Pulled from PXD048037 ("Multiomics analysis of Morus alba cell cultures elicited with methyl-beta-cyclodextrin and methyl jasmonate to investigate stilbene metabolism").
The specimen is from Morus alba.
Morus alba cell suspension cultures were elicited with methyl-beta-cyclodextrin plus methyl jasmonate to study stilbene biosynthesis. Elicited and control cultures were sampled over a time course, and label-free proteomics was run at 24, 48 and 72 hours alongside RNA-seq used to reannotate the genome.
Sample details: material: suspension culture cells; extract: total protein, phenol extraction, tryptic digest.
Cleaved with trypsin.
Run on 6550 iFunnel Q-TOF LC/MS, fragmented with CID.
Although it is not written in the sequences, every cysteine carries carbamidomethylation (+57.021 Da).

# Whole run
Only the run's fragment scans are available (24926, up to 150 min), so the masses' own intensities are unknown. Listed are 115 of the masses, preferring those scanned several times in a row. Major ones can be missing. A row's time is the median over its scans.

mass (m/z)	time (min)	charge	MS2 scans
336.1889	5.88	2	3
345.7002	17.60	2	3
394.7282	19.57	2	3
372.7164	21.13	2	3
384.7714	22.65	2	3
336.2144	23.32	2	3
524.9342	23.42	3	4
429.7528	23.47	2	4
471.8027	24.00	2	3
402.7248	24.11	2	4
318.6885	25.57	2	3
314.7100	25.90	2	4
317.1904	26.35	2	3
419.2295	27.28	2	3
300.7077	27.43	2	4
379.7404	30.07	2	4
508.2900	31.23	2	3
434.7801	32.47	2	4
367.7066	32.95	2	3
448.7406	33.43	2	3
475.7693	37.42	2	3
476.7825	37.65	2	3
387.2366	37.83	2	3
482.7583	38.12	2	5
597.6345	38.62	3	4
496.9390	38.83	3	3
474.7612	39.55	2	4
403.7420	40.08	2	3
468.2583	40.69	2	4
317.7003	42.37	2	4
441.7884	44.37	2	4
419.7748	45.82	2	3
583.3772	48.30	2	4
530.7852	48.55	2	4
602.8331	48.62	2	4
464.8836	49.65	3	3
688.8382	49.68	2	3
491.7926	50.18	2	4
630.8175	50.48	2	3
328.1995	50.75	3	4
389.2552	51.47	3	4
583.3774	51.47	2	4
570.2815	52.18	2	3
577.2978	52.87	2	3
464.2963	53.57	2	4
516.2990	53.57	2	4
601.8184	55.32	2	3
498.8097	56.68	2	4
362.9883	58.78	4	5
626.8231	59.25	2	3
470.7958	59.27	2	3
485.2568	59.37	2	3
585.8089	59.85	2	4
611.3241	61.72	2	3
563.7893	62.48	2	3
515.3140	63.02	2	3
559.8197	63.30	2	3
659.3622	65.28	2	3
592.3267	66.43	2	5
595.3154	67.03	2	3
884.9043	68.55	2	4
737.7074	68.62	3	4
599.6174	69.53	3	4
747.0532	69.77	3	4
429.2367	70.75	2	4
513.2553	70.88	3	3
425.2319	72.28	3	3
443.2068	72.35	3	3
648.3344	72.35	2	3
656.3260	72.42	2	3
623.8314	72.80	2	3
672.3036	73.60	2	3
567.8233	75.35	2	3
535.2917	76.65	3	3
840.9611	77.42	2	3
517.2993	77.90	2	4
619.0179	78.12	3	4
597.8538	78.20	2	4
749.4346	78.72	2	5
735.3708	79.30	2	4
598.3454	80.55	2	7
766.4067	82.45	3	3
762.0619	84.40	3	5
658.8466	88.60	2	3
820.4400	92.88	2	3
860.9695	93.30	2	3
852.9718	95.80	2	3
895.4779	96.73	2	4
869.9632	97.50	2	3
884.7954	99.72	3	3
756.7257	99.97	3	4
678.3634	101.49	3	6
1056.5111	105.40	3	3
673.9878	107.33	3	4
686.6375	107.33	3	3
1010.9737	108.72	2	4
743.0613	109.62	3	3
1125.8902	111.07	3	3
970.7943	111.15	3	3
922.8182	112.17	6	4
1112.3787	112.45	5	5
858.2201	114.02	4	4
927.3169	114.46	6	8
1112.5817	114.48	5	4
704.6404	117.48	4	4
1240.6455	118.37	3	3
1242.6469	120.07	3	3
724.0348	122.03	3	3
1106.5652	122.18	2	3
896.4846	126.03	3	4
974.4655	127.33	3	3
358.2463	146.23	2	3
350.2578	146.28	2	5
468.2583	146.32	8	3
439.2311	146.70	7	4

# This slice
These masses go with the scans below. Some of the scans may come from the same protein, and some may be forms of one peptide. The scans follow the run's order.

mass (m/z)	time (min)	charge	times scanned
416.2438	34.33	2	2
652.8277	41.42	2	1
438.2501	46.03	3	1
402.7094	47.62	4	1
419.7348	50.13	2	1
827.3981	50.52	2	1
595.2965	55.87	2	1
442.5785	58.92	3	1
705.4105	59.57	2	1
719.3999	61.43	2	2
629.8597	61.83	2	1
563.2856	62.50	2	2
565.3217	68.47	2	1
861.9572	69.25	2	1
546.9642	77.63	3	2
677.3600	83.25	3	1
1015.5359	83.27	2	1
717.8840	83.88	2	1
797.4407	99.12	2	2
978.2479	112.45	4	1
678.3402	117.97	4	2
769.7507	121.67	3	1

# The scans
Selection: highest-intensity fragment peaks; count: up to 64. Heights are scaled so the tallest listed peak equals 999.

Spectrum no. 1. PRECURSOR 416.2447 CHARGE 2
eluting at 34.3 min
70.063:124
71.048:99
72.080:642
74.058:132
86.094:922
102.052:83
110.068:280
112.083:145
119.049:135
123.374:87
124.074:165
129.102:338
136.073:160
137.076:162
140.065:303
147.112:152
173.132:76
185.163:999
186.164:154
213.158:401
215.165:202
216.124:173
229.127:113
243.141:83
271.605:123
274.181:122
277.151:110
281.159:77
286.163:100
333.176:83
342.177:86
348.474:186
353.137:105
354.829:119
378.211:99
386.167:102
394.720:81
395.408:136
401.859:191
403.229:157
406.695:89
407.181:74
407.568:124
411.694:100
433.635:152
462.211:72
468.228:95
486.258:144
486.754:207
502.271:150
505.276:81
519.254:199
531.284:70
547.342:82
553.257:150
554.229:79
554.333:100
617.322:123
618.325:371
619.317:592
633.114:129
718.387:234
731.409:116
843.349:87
Marked peaks:
m/z 147.112: y1 +K
m/z 505.276: y4 +NLM
m/z 619.317: y5 +N
m/z 718.387: y6 +V
m/z 213.158: b2 +LV
m/z 129.102: y1-H2O
m/z 185.163: a2
m/z 342.177: internal NNL
m/z 72.080: imm. V
m/z 86.094: imm. L/I
Proposed peptide: LVNNLMK - fair, 80%
Protein: Vacuolar protein sorting-associated protein 24-1-like protein (L484_017636, W9S8I5, Morus notabilis), if the peptide is right

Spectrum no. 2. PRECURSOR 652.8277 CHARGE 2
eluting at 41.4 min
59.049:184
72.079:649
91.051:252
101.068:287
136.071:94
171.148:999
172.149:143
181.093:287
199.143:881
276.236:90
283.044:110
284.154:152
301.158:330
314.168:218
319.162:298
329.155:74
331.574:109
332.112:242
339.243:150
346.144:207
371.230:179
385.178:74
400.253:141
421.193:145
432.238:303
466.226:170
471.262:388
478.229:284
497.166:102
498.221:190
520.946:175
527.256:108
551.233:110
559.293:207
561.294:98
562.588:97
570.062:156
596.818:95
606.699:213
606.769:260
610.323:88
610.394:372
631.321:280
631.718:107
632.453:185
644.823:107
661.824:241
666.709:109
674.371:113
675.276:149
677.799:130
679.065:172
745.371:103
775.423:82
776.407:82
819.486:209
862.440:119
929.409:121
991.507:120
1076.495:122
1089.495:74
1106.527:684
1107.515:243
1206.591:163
Marked peaks:
m/z 319.162: y3 +N[Deamidated]GK
m/z 432.238: y4 +I
m/z 561.294: y5 +E
m/z 674.371: y6 +L
m/z 775.423: y7 +T
m/z 862.440: y8 +S
m/z 991.507: y9 +E
m/z 1106.527: y10 +D
m/z 199.143: b2 +VV
m/z 314.168: b3 +D
m/z 1089.495: y10-NH3
m/z 171.148: a2
m/z 332.112: internal DES
m/z 72.079: imm. V
Proposed peptide: VVDESTLEIN[Deamidated]GK - good, 85%
Protein: Glyceraldehyde-3-phosphate dehydrogenase (L484_023933, W9R0D7, Morus notabilis)

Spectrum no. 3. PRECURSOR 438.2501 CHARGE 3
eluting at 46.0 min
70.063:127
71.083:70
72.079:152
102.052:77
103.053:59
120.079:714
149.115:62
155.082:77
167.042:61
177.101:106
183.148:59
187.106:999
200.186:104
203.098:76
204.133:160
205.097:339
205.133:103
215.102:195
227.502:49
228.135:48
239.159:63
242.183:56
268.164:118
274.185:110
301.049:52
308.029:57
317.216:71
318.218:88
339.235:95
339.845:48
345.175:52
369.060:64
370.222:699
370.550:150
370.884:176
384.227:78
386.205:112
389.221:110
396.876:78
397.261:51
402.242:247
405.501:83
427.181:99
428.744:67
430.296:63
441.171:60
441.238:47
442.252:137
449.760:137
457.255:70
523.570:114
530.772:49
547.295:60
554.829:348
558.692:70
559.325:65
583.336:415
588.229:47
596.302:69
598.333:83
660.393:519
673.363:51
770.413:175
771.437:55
Marked peaks:
m/z 274.185: y2 +VR
m/z 402.242: y3 +Q
m/z 673.363: y6 +DGV
m/z 770.413: y7 +P
m/z 449.760: y8++ +K
m/z 554.829: y10++ +PI
m/z 370.222: y10+++
m/z 583.336: y11++ +G
m/z 205.097: b2 +FG
m/z 441.238: y8-NH3++
m/z 177.101: a2
m/z 268.164: internal GPI
m/z 384.227: internal GVQV
m/z 596.302: internal PDGVQV
m/z 70.063: imm. P
m/z 72.079: imm. V
m/z 120.079: imm. F
Proposed peptide: FGPIKPDGVQVR - firm, 99%
Protein: Putative G3BP-like protein (L484_021031, W9QR06, Morus notabilis)

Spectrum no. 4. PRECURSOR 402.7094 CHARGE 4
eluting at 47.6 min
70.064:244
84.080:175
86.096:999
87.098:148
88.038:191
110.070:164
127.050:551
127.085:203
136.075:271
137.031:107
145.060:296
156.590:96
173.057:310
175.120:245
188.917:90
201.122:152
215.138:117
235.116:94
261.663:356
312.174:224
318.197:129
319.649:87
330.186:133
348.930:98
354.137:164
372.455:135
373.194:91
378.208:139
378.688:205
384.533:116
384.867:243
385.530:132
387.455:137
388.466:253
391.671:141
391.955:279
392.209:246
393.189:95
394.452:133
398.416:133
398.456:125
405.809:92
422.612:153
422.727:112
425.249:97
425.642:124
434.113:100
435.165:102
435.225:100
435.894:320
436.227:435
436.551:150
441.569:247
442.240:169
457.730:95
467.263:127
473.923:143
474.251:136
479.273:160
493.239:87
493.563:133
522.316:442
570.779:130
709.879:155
Marked peaks:
m/z 175.120: y1 +R
m/z 312.174: y2 +H
m/z 156.590: y2++
m/z 522.316: y4 +PI
m/z 261.663: y4++
m/z 318.197: y5++ +L
m/z 384.533: y9+++
m/z 441.569: y10+++ +K[Carbamyl]
m/z 479.273: y11+++ +L
m/z 173.057: b2 +GD
m/z 709.879: y11-NH3++
m/z 145.060: a2
m/z 398.456: parent-NH3++++
m/z 70.064: imm. P
m/z 86.096: imm. L/I
m/z 88.038: imm. D
m/z 110.070: imm. H
m/z 136.075: imm. Y
m/z 87.098: imm. L/I isotope
Proposed peptide: GDLK[Carbamyl]TDHYLPIHR - fair, 75%; [Carbamyl]-GDLKTDHYLPIHR - speculative, 5%
Same sequence; the site is what is uncertain.
Protein: ATP synthase subunit beta (L484_025862, W9R2H6, Morus notabilis), if the peptide is right

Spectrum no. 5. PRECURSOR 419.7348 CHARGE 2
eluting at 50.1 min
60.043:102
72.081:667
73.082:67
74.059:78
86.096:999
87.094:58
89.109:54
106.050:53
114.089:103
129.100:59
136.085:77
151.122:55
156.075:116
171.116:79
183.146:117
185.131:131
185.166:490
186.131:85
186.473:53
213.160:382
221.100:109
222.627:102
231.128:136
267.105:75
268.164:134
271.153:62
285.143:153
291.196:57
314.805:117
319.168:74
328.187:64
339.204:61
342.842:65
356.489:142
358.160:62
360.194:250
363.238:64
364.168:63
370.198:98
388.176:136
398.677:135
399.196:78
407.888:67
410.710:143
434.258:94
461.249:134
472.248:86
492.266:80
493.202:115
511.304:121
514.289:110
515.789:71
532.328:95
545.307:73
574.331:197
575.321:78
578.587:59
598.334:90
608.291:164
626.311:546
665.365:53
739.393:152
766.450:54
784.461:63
Marked peaks:
m/z 156.075: y1 +H
m/z 626.311: y5
m/z 739.393: y6 +L
m/z 370.198: y6++
m/z 213.160: b2 +VL
m/z 328.187: b3 +D
m/z 267.105: y2-H2O
m/z 608.291: y5-H2O
m/z 185.166: a2
m/z 72.081: imm. V
m/z 86.096: imm. L/I
Proposed peptide: VLDLIEH - good, 85%
Protein: Glyceraldehyde-3-phosphate dehydrogenase (L484_023933, W9R0D7, Morus notabilis)

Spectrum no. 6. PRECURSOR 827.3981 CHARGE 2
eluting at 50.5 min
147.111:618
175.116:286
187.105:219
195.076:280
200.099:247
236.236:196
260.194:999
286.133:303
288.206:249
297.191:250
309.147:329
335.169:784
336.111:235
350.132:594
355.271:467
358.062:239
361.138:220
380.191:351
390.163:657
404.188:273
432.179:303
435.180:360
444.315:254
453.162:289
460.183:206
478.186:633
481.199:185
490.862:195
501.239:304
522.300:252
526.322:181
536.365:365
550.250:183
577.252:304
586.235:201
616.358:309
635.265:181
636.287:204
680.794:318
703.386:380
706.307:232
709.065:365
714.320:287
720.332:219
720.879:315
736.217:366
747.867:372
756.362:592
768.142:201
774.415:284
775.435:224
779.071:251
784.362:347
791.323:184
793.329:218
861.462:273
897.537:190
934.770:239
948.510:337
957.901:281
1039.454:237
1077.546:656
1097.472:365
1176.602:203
Marked peaks:
m/z 147.111: y1 +K
m/z 260.194: y2 +L
m/z 444.315: y4 +AI
m/z 616.358: y6 +GD
m/z 703.386: y7 +S
m/z 774.415: y8 +A
m/z 861.462: y9 +S
m/z 948.510: y10 +S
m/z 1077.546: y11 +E
m/z 1176.602: y12 +V
m/z 756.362: y15++ +GYD
m/z 200.099: b3 +AAG
m/z 478.186: b5 +YD
m/z 577.252: b6 +V
m/z 706.307: b7 +E
m/z 793.329: b8 +S
m/z 460.183: b5-H2O
m/z 435.180: internal GYDV
Proposed peptide: AAGYDVESSASGDAILK - firm, 99%
Protein: Sulfurtransferase (L484_003021, W9R534, Morus notabilis)

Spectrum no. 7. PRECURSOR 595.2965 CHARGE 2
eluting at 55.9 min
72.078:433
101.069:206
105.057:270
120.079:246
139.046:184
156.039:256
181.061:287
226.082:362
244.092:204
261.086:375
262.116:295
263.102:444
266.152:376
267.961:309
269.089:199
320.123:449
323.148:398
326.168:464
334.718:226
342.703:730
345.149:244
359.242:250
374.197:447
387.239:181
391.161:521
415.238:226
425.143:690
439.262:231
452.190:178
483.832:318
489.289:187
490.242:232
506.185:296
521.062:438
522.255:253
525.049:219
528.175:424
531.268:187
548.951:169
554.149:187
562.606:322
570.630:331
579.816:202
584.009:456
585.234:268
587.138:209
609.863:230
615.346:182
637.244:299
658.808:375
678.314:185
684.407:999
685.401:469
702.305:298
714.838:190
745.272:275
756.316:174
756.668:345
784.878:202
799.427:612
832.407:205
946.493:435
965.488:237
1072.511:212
Marked peaks:
m/z 359.242: y3 +IAR
m/z 684.407: y6 +PVE
m/z 342.703: y6++
m/z 799.427: y7 +D
m/z 946.493: y8 +F
m/z 244.092: b2 +EN
m/z 391.161: b3 +F
m/z 506.185: b4 +D
m/z 702.305: b6 +PV
m/z 522.255: y9-NH3++
m/z 226.082: b2-H2O
m/z 585.234: b5-H2O
m/z 326.168: internal PVE
m/z 72.078: imm. V
m/z 120.079: imm. F
Proposed peptide: ENFDPVEIAR - firm, 98%
Protein: indole-3-glycerol-phosphate synthase (L484_004864, W9QFM4, Morus notabilis)

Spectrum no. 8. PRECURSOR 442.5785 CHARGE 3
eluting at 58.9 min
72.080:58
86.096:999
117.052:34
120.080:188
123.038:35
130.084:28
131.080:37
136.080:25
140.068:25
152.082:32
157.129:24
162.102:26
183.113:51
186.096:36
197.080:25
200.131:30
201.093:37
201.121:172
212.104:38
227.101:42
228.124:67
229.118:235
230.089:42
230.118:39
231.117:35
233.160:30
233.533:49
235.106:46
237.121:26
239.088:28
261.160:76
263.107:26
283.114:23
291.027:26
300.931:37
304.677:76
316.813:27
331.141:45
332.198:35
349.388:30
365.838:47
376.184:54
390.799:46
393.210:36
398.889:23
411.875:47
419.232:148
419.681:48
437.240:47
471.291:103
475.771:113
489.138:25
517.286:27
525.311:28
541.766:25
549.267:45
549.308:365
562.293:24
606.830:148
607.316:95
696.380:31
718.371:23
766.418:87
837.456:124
Marked peaks:
m/z 471.291: y4
m/z 304.677: y5++ +H
m/z 766.418: y7 +AS
m/z 837.456: y8 +A
m/z 419.232: y8++
m/z 475.771: y9++ +L
m/z 549.308: y10++ +F
m/z 606.830: y11++ +D
m/z 229.118: b2 +LD
m/z 376.184: b3 +F
m/z 718.371: b7
m/z 130.084: y1-NH3
m/z 201.121: a2
m/z 212.104: internal PN
m/z 261.160: internal FL
m/z 332.198: internal FLA
m/z 86.096: imm. L/I
m/z 120.080: imm. F
Proposed peptide: LDFLAASHPNLK - firm, 99%
Protein: NADH-cytochrome b5 reductase (L484_005844, W9QFK6, Morus notabilis)

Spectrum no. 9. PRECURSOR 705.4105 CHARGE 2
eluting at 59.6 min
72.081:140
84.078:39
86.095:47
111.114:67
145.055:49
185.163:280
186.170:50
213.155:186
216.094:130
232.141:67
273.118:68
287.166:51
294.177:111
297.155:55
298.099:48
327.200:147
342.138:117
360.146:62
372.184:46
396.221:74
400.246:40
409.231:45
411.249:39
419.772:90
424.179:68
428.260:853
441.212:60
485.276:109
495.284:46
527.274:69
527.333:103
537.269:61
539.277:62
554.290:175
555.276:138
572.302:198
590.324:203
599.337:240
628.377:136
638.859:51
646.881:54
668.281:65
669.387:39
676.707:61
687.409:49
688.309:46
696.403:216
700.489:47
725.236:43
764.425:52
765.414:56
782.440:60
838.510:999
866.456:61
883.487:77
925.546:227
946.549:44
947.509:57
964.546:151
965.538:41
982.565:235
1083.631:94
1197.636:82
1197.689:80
Marked peaks:
m/z 232.141: y2 +GR
m/z 428.260: y4 +PV
m/z 527.333: y5 +V
m/z 628.377: y6 +T
m/z 838.510: y8 +PI
m/z 925.546: y9 +S
m/z 1083.631: y11 +TG
m/z 1197.636: y12 +N
m/z 599.337: y12++
m/z 327.200: b3 +VLN
m/z 485.276: b5 +TG
m/z 572.302: b6 +S
m/z 782.440: b8 +PI
m/z 883.487: b9 +T
m/z 982.565: b10 +V
m/z 411.249: y8-NH3++
m/z 590.324: y12-H2O++
m/z 646.881: y13-H2O++
m/z 554.290: b6-H2O
m/z 555.276: b6-NH3
m/z 764.425: b8-H2O
m/z 765.414: b8-NH3
m/z 866.456: b9-NH3
m/z 964.546: b10-H2O
m/z 965.538: b10-NH3
m/z 185.163: a2
m/z 696.403: parent-H2O++
m/z 273.118: internal NTG
m/z 72.081: imm. V
m/z 86.095: imm. L/I
Proposed peptide: VLNTGSPITVPVGR - firm, 99%
Protein: ATP synthase subunit beta (L484_025862, W9R2H6, Morus notabilis)

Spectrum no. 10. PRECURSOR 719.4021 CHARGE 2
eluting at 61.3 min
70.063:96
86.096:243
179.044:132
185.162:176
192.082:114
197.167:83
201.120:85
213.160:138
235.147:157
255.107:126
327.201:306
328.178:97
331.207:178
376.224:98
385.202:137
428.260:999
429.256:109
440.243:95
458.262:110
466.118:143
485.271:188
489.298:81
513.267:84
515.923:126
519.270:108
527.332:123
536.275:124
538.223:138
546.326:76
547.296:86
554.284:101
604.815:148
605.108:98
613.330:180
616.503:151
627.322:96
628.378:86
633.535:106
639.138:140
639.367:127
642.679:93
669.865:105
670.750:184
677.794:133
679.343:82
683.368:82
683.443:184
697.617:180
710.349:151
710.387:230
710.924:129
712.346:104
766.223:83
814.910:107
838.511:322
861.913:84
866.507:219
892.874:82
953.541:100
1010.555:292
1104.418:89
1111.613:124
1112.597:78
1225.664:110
Against scan 9, this peptide measures about 27.98 Da heavier. Shared peaks include that scan's b3, b5, y4, y5, y6 and y8. Shifted by that mass, divided by the ion's charge: that scan's b10 to 1010.555, y9 to 953.541, y11 to 1111.613, y12++ to 613.330.
Marked peaks:
m/z 331.207: y3 +VGR
m/z 428.260: y4 +P
m/z 527.332: y5 +V
m/z 628.378: y6 +T
m/z 838.511: y8 +PI
m/z 953.541: y9 +S[Formyl]
m/z 1111.613: y11 +TG
m/z 1225.664: y12 +N
m/z 613.330: y12++
m/z 669.865: y13++ +L
m/z 213.160: b2 +VL
m/z 327.201: b3 +N
m/z 485.271: b5 +TG
m/z 1010.555: b10
m/z 547.296: y11-H2O++
m/z 604.815: y12-NH3++
m/z 679.343: b7-H2O
m/z 185.162: a2
m/z 710.387: parent-H2O++
m/z 70.063: imm. P
m/z 86.096: imm. L/I
Proposed peptide: VLNTGS[Formyl]PITVPVGR - fair, 75%
Protein: ATP synthase subunit beta (L484_025862, W9R2H6, Morus notabilis), if the peptide is right

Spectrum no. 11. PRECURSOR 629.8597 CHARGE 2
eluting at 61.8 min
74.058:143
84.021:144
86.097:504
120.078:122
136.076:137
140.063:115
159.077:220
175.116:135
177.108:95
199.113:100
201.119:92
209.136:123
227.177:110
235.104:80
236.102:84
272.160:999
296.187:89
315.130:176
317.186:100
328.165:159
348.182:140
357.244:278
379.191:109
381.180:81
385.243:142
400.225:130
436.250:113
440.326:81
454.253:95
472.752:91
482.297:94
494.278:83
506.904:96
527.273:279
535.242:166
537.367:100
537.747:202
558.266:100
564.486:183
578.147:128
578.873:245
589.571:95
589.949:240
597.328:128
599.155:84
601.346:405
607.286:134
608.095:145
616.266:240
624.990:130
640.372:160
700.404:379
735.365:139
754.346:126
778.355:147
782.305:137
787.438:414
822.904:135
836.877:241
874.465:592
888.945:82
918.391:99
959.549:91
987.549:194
Marked peaks:
m/z 175.116: y1 +R
m/z 317.186: y3 +AA
m/z 601.346: y6 +GNL
m/z 700.404: y7 +V
m/z 787.438: y8 +S
m/z 874.465: y9 +S
m/z 987.549: y10 +I
m/z 494.278: y10++
m/z 159.077: b2 +TG
m/z 272.160: b3 +L
m/z 385.243: b4 +I
m/z 640.372: b7-H2O
m/z 74.058: a1
m/z 86.097: imm. L/I
Proposed peptide: TGLISSVGNLAAR - firm, 99%
Protein: Pyrophosphate--fructose 6-phosphate 1-phosphotransferase subunit beta (PFP-BETA, W9RHD5, Morus notabilis)

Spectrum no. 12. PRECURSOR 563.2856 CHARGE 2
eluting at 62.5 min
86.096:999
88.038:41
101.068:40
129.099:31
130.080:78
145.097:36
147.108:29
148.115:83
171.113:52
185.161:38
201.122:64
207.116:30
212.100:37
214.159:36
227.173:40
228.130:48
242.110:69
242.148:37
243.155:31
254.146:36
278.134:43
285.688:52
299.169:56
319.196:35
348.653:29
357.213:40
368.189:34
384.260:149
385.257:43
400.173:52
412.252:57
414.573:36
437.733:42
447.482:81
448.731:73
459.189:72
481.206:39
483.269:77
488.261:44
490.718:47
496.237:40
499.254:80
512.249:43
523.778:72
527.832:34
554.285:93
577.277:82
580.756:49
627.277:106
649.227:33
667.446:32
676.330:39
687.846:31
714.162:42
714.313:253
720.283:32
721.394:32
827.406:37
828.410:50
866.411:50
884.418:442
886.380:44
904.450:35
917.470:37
Marked peaks:
m/z 512.249: y4
m/z 627.277: y5 +D
m/z 714.313: y6 +S
m/z 827.406: y7 +L
m/z 884.418: y8 +G
m/z 499.254: y9++ +I
m/z 242.148: b3 +AGI
m/z 299.169: b4 +G
m/z 412.252: b5 +L
m/z 348.653: y6-H2O++
m/z 866.411: y8-H2O
m/z 101.068: a2
m/z 214.159: a3
m/z 384.260: a5
m/z 554.285: parent-H2O++
m/z 171.113: internal GI
m/z 201.122: internal LS
m/z 86.096: imm. L/I
m/z 88.038: imm. D
Proposed peptide: AGIGLSDSFMK - firm, 99%
Protein: Glyceraldehyde-3-phosphate dehydrogenase (L484_023933, W9R0D7, Morus notabilis)

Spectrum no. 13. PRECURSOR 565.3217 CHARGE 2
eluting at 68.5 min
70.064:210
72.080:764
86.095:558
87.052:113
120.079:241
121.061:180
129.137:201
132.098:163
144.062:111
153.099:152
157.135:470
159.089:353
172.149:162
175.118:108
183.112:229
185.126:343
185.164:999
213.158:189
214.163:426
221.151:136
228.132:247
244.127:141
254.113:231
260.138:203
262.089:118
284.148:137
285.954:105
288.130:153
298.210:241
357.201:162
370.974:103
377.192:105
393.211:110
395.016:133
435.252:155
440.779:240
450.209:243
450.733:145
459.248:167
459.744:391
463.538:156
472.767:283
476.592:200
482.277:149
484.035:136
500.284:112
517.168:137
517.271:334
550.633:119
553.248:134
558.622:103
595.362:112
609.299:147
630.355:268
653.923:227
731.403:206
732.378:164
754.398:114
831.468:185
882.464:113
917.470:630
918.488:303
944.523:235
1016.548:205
Marked peaks:
m/z 175.118: y1 +R
m/z 517.271: y4 +DQV
m/z 630.355: y5 +L
m/z 731.403: y6 +T
m/z 459.248: y7++ +W
m/z 1016.548: y8 +V
m/z 213.158: b2 +IV
m/z 500.284: b4 +WT
m/z 357.201: y6-H2O++
m/z 450.733: y7-NH3++
m/z 482.277: b4-H2O
m/z 595.362: b5-H2O
m/z 185.164: a2
m/z 72.080: imm. V
m/z 86.095: imm. L/I
Proposed peptide: IVWTLDQVR - firm, 99%
Protein: Sulfurtransferase (L484_003021, W9R534, Morus notabilis)

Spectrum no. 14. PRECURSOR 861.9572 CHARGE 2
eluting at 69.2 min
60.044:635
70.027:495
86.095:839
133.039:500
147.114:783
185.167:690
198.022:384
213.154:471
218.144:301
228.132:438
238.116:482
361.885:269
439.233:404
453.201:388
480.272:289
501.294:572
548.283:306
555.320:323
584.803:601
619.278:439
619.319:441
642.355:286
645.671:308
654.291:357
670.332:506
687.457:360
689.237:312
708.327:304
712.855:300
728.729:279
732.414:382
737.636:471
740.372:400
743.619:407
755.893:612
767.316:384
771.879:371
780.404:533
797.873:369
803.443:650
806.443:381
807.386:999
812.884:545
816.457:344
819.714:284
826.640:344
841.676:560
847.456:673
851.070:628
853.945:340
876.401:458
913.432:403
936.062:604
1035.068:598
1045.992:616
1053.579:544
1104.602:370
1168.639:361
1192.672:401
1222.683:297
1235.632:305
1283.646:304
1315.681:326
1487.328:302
Marked peaks:
m/z 147.114: y1 +K
m/z 548.283: y5
m/z 619.319: y6 +A
m/z 732.414: y7 +L
m/z 803.443: y8 +A
m/z 1053.579: y10 +HI
m/z 584.803: y11++ +D
m/z 1283.646: y12 +D
m/z 755.893: y14++ +NL
m/z 555.320: b5
m/z 670.332: b6 +D
m/z 807.386: b7 +H
m/z 1104.602: b10 +IAL
m/z 780.404: b15-NH3++
m/z 185.167: a2
m/z 86.095: imm. L/I
Proposed peptide: IVNLDDHIALACAGLK - good, 90%
Protein: Proteasome subunit alpha type (L484_026660, W9SKJ6, Morus notabilis)

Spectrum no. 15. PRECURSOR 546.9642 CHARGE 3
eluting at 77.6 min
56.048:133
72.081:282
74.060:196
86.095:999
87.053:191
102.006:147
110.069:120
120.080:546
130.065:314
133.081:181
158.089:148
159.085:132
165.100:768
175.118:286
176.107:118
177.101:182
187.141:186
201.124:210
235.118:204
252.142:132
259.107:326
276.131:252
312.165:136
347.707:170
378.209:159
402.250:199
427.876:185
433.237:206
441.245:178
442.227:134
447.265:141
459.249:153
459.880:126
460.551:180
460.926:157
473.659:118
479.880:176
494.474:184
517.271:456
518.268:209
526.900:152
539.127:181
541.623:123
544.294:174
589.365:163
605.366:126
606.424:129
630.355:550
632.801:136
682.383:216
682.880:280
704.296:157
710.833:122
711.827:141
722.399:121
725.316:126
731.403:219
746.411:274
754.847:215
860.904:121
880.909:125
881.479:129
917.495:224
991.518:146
Relative to scan 13, the neutral mass is about 509.24 Da heavier. Shared peaks include scan 13's y1, y4, y5, y6 and y7++. Moved by the same mass: that scan's b2 to 722.399 (b6 here).
Marked peaks:
m/z 175.118: y1 +R
m/z 402.250: y3 +QV
m/z 517.271: y4 +D
m/z 630.355: y5 +L
m/z 731.403: y6 +T
m/z 917.495: y7 +W
m/z 459.249: y7++
m/z 682.383: y11++
m/z 746.411: y12++ +Q
m/z 276.131: b2 +FQ
m/z 312.165: b5++ +PHI
m/z 722.399: b6 +V
m/z 158.089: y1-NH3
m/z 259.107: b2-NH3
m/z 991.518: b8-H2O
m/z 235.118: internal PH
m/z 72.081: imm. V
m/z 74.060: imm. T
m/z 86.095: imm. L/I
m/z 110.069: imm. H
m/z 120.080: imm. F
m/z 682.880: y11++ isotope
Proposed peptide: FQPHIVWTLDQVR - firm, 99%
Protein: Sulfurtransferase (L484_003021, W9R534, Morus notabilis)

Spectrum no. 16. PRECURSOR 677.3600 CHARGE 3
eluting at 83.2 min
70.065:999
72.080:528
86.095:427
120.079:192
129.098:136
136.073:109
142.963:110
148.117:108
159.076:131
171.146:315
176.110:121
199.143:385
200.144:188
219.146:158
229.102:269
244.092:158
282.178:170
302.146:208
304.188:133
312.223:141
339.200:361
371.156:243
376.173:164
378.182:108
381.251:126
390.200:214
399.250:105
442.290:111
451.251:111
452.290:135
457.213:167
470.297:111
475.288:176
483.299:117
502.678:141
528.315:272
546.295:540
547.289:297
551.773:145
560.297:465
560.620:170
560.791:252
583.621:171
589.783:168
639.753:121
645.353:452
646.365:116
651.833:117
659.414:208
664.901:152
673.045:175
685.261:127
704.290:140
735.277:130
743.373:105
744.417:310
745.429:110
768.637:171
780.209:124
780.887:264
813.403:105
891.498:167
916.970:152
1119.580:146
Marked peaks:
m/z 390.200: y3 +NEK
m/z 546.295: y5 +GV
m/z 645.353: y6 +V
m/z 744.417: y7 +V
m/z 891.498: y8 +F
m/z 1119.580: y10 +PM
m/z 560.297: y10++
m/z 780.887: y15++
m/z 199.143: b2 +VV
m/z 312.223: b3 +I
m/z 470.297: b5 +SA
m/z 551.773: y10-NH3++
m/z 381.251: b4-H2O
m/z 452.290: b5-H2O
m/z 171.146: a2
m/z 159.076: internal SA
m/z 229.102: internal PM
m/z 244.092: internal NE
m/z 371.156: internal PSAD
m/z 378.182: internal MFV
m/z 70.065: imm. P
m/z 72.080: imm. V
m/z 86.095: imm. L/I
m/z 120.079: imm. F
Proposed peptide: VVISAPSADAPMFVVGVNEK - good, 90%
Protein: Glyceraldehyde-3-phosphate dehydrogenase (L484_023933, W9R0D7, Morus notabilis)

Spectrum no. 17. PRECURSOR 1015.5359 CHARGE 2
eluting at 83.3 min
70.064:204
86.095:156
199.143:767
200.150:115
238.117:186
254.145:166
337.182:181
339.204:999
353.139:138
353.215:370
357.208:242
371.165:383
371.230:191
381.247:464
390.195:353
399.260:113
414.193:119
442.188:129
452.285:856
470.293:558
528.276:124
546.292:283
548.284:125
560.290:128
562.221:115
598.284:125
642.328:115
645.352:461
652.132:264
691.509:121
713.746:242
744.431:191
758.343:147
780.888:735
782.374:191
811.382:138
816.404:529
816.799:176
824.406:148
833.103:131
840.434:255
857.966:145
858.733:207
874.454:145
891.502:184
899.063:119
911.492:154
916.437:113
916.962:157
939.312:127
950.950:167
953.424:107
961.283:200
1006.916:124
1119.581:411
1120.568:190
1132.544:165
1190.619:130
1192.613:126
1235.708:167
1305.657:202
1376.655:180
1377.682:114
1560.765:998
The same neutral mass as scan 16, at another charge and at about the same time. Shared peaks include that scan's y3, y5, y6, y7, y8, y10, y10++ and y15++.
Marked peaks:
m/z 390.195: y3 +NEK
m/z 546.292: y5 +GV
m/z 645.352: y6 +V
m/z 744.431: y7 +V
m/z 891.502: y8 +F
m/z 1119.581: y10 +PM
m/z 560.290: y10++
m/z 1190.619: y11 +A
m/z 1305.657: y12 +D
m/z 1560.765: y15 +PSA
m/z 780.888: y15++
m/z 816.404: y16++ +A
m/z 199.143: b2 +VV
m/z 399.260: b4 +IS
m/z 470.293: b5 +A
m/z 840.434: b9
m/z 911.492: b10 +A
m/z 528.276: y5-H2O
m/z 874.454: y8-NH3
m/z 381.247: b4-H2O
m/z 452.285: b5-H2O
m/z 371.230: internal VISA
m/z 442.188: internal PSADA
m/z 70.064: imm. P
m/z 86.095: imm. L/I
Proposed peptide: VVISAPSADAPMFVVGVNEK - firm, 99%
Protein: Glyceraldehyde-3-phosphate dehydrogenase (L484_023933, W9R0D7, Morus notabilis)

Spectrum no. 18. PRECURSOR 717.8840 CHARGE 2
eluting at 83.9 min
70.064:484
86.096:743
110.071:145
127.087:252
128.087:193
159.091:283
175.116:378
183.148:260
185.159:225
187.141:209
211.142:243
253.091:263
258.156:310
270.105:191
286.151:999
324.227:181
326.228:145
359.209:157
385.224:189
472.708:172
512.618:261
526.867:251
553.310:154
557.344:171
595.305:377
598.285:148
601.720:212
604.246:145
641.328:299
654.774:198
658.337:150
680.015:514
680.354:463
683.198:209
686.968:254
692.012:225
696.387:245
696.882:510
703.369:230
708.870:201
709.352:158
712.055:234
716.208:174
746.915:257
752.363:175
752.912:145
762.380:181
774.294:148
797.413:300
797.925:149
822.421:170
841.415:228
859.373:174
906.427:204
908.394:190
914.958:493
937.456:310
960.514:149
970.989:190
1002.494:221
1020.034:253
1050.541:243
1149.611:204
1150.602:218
Marked peaks:
m/z 175.116: y1 +R
m/z 595.305: y4 +PHW
m/z 822.421: y7 +GGL
m/z 937.456: y8 +D
m/z 1050.541: y9 +L
m/z 1149.611: y10 +V
m/z 286.151: b2 +VW
m/z 385.224: b3 +V
m/z 709.352: b7-H2O
m/z 258.156: a2
m/z 708.870: parent-H2O++
m/z 70.064: imm. P
m/z 86.096: imm. L/I
m/z 110.071: imm. H
m/z 159.091: imm. W
Proposed peptide: VWVLDGGLPHWR - firm, 99%
Protein: Sulfurtransferase (L484_003021, W9R534, Morus notabilis)

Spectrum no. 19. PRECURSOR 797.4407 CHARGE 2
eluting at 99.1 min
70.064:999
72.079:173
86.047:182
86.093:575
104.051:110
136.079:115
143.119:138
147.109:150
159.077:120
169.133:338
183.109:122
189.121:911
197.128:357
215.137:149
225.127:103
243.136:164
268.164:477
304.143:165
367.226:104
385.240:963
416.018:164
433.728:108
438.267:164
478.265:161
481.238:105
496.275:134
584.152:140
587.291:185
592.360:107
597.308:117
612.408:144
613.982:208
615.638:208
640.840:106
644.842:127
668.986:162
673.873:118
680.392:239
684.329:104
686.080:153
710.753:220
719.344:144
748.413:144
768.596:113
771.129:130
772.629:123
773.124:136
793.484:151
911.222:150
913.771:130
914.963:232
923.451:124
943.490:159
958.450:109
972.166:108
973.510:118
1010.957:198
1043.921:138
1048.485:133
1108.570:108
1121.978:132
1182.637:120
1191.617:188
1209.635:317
Marked peaks:
m/z 189.121: y2 +AV
m/z 385.240: y4 +PV
m/z 243.136: b2 +EL
m/z 496.275: b5 +PGV
m/z 680.392: b7 +LA
m/z 793.484: b8 +L
m/z 1108.570: b11 +DEA
m/z 1209.635: b12 +T
m/z 225.127: b2-H2O
m/z 478.265: b5-H2O
m/z 1191.617: b12-H2O
m/z 215.137: a2
m/z 169.133: internal PV-CO
m/z 197.128: internal PV
m/z 268.164: internal LPG
m/z 438.267: internal PGVLA
m/z 70.064: imm. P
m/z 72.079: imm. V
m/z 86.093: imm. L/I
Proposed peptide: ELPGVLALDEATPVAV - good, 90%
Protein: Phosphoglycerate kinase (L484_003011, W9R524, Morus notabilis)

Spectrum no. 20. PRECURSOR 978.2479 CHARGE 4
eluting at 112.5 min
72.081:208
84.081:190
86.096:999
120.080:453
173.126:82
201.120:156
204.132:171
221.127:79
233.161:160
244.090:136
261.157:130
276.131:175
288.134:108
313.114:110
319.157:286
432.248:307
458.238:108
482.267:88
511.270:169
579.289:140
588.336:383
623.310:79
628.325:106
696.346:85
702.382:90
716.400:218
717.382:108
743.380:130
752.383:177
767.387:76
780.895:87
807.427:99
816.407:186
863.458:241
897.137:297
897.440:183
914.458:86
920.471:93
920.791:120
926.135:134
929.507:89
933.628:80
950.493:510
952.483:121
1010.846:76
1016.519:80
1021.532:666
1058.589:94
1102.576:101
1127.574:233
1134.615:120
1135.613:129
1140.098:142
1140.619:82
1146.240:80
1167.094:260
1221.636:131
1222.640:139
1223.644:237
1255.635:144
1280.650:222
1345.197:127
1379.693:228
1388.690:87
Marked peaks:
m/z 204.132: y2 +GK
m/z 319.157: y3 +D
m/z 432.248: y4 +L
m/z 588.336: y6 +GV
m/z 716.400: y7 +Q
m/z 863.458: y8 +F
m/z 950.493: y9 +S
m/z 1021.532: y10 +A
m/z 511.270: y10++
m/z 1134.615: y11 +I
m/z 1221.636: y12 +S
m/z 1140.098: y21++
m/z 261.157: b2 +FL
m/z 1255.635: b11
m/z 628.325: b11++
m/z 752.383: b13++ +FT
m/z 780.895: b14++ +G
m/z 816.407: b15++ +A
m/z 1102.576: b20++
m/z 1167.094: b21++ +E
m/z 1223.644: b22++ +L
m/z 1280.650: b23++ +N
m/z 1388.690: b25++ +ES
m/z 926.135: b25+++
m/z 1016.519: b28+++ +IAS
m/z 458.238: b4-H2O
m/z 743.380: b13-H2O++
m/z 1379.693: b25-H2O++
m/z 233.161: a2
m/z 72.081: imm. V
m/z 84.081: imm. K-NH3
m/z 86.096: imm. L/I
m/z 120.080: imm. F
m/z 1135.613: y11 isotope
m/z 1222.640: y12 isotope
Proposed peptide: FLSQPFHVAEVFTGAPGK[Formyl]YVELNESIASFQGVLDGK - tentative, 50%
Protein: ATP synthase subunit beta (L484_025862, W9R2H6, Morus notabilis), if the peptide is right

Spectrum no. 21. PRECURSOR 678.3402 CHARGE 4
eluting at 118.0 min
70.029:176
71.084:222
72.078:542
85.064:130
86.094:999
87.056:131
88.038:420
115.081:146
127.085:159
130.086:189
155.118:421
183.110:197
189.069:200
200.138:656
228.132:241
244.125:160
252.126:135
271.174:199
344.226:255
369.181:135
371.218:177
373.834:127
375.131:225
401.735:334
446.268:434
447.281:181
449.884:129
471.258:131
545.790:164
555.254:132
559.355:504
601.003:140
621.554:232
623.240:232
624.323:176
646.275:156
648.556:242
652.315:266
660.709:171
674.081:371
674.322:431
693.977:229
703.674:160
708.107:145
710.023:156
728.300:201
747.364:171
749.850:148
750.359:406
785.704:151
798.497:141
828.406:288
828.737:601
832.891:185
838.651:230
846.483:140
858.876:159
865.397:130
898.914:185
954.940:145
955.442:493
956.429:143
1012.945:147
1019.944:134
Marked peaks:
m/z 446.268: y4
m/z 559.355: y5 +L
m/z 344.226: y6++ +K
m/z 401.735: y7++ +D
m/z 858.876: y15++
m/z 747.364: y20+++
m/z 785.704: y21+++ +D
m/z 828.406: y22+++ +Q
m/z 621.554: y22++++
m/z 228.132: b2 +NL
m/z 271.174: y5-H2O++
m/z 87.056: a1
m/z 200.138: a2
m/z 674.081: parent-NH3++++
m/z 72.078: imm. V
m/z 86.094: imm. L/I
m/z 88.038: imm. D
m/z 828.737: y22+++ isotope
Proposed peptide: NLQDIIAILGMDELSEDDKLTVAR plus a calcium ion in place of two protons (+37.947 Da), site not determined - speculative, 35%
Protein: ATP synthase subunit beta (L484_025862, W9R2H6, Morus notabilis), if the peptide is right

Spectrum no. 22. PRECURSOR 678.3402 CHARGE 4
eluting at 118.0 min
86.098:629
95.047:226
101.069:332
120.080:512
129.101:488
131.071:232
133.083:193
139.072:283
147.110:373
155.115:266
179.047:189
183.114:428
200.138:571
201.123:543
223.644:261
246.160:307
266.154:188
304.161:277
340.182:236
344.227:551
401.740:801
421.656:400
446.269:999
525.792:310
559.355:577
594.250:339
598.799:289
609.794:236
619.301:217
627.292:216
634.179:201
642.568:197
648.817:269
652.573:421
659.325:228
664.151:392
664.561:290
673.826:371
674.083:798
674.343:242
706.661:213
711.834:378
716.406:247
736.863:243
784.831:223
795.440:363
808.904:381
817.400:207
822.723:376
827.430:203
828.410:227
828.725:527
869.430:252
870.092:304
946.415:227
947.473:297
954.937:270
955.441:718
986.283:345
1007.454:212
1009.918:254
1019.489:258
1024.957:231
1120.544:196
Marked peaks: -
Proposed peptide: unassigned

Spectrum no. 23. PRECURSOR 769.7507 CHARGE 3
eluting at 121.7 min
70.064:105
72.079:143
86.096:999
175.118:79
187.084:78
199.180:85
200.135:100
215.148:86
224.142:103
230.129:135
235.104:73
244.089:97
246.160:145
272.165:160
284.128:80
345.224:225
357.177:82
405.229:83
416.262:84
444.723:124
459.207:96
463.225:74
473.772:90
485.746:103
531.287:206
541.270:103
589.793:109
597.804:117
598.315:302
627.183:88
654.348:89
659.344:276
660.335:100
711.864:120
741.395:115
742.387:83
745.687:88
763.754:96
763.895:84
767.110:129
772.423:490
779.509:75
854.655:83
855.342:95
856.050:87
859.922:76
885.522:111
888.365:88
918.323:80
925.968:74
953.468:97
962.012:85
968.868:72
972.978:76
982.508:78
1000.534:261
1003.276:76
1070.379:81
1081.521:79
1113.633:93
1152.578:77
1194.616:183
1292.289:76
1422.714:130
Marked peaks:
m/z 175.118: y1 +R
m/z 246.160: y2 +A
m/z 345.224: y3 +V
m/z 416.262: y4 +A
m/z 531.287: y5 +D
m/z 659.344: y6 +Q
m/z 772.423: y7 +L
m/z 885.522: y8 +I
m/z 1000.534: y9 +D
m/z 1113.633: y10 +L
m/z 741.395: b6
m/z 953.468: b8 +PD
m/z 1081.521: b9 +Q
m/z 541.270: b9++
m/z 1194.616: b10 +L
m/z 597.804: b10++
m/z 654.348: b11++ +L
m/z 1422.714: b12 +D
m/z 711.864: b12++
m/z 199.180: a2
m/z 763.754: parent-H2O+++
m/z 357.177: internal DQL
m/z 70.064: imm. P
m/z 72.079: imm. V
m/z 86.096: imm. L/I
Proposed peptide: LIEHFTPDQLLDILQDAVAR - firm, 99%
Protein: a variant or close relative of Uncharacterized RNA-binding protein (L484_018683, W9S9W6, Morus notabilis)

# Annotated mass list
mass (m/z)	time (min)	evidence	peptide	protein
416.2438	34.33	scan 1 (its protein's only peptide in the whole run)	LVNNLMK (uncertain)	Vacuolar protein sorting-associated protein 24-1-like protein (W9S8I5), if the peptide is right (rests on one peptide)
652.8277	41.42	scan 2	VVDESTLEIN[Deamidated]GK	Glyceraldehyde-3-phosphate dehydrogenase (W9R0D7)
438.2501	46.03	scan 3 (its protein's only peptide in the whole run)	FGPIKPDGVQVR	Putative G3BP-like protein (W9QR06) (rests on one peptide)
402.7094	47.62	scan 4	GDLK[Carbamyl]TDHYLPIHR (uncertain)	ATP synthase subunit beta (W9R2H6), if the peptide is right
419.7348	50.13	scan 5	VLDLIEH	Glyceraldehyde-3-phosphate dehydrogenase (W9R0D7)
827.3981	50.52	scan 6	AAGYDVESSASGDAILK	Sulfurtransferase (W9R534)
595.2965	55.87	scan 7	ENFDPVEIAR	indole-3-glycerol-phosphate synthase (W9QFM4)
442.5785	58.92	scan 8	LDFLAASHPNLK	NADH-cytochrome b5 reductase (W9QFK6)
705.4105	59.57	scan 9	VLNTGSPITVPVGR	ATP synthase subunit beta (W9R2H6)
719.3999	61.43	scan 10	VLNTGS[Formyl]PITVPVGR (uncertain)	ATP synthase subunit beta (W9R2H6), if the peptide is right
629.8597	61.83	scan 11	TGLISSVGNLAAR	PFP-BETA
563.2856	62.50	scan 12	AGIGLSDSFMK	Glyceraldehyde-3-phosphate dehydrogenase (W9R0D7)
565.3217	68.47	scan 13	IVWTLDQVR	Sulfurtransferase (W9R534)
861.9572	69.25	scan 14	IVNLDDHIALACAGLK	Proteasome subunit alpha type (W9SKJ6)
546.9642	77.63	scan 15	FQPHIVWTLDQVR	Sulfurtransferase (W9R534)
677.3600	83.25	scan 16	VVISAPSADAPMFVVGVNEK	Glyceraldehyde-3-phosphate dehydrogenase (W9R0D7)
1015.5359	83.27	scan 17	VVISAPSADAPMFVVGVNEK	Glyceraldehyde-3-phosphate dehydrogenase (W9R0D7)
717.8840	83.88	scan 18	VWVLDGGLPHWR	Sulfurtransferase (W9R534)
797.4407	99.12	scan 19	ELPGVLALDEATPVAV	Phosphoglycerate kinase (W9R524)
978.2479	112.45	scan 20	FLSQPFHVAEVFTGAPGK[Formyl]YVELNESIASFQGVLDGK (uncertain)	ATP synthase subunit beta (W9R2H6), if the peptide is right
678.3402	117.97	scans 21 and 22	NLQDIIAILGMDELSEDDKLTVAR plus a calcium ion in place of two protons (+37.947 Da), site not determined (only a guess)	ATP synthase subunit beta (W9R2H6), if the peptide is right
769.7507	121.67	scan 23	LIEHFTPDQLLDILQDAVAR	a variant or close relative of Uncharacterized RNA-binding protein (W9S9W6)

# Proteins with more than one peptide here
- Scans 2, 5, 12, 16 and 17: 4 peptides of Glyceraldehyde-3-phosphate dehydrogenase (L484_023933, W9R0D7, Morus notabilis). These scans cover residues 162-173, 220-239, 400-410 and 425-431 of its 440 residues.
- Scans 6, 13, 15 and 18: 4 peptides of Sulfurtransferase (L484_003021, W9R534, Morus notabilis). These scans cover residues 191-219 and 245-257 of its 378 residues.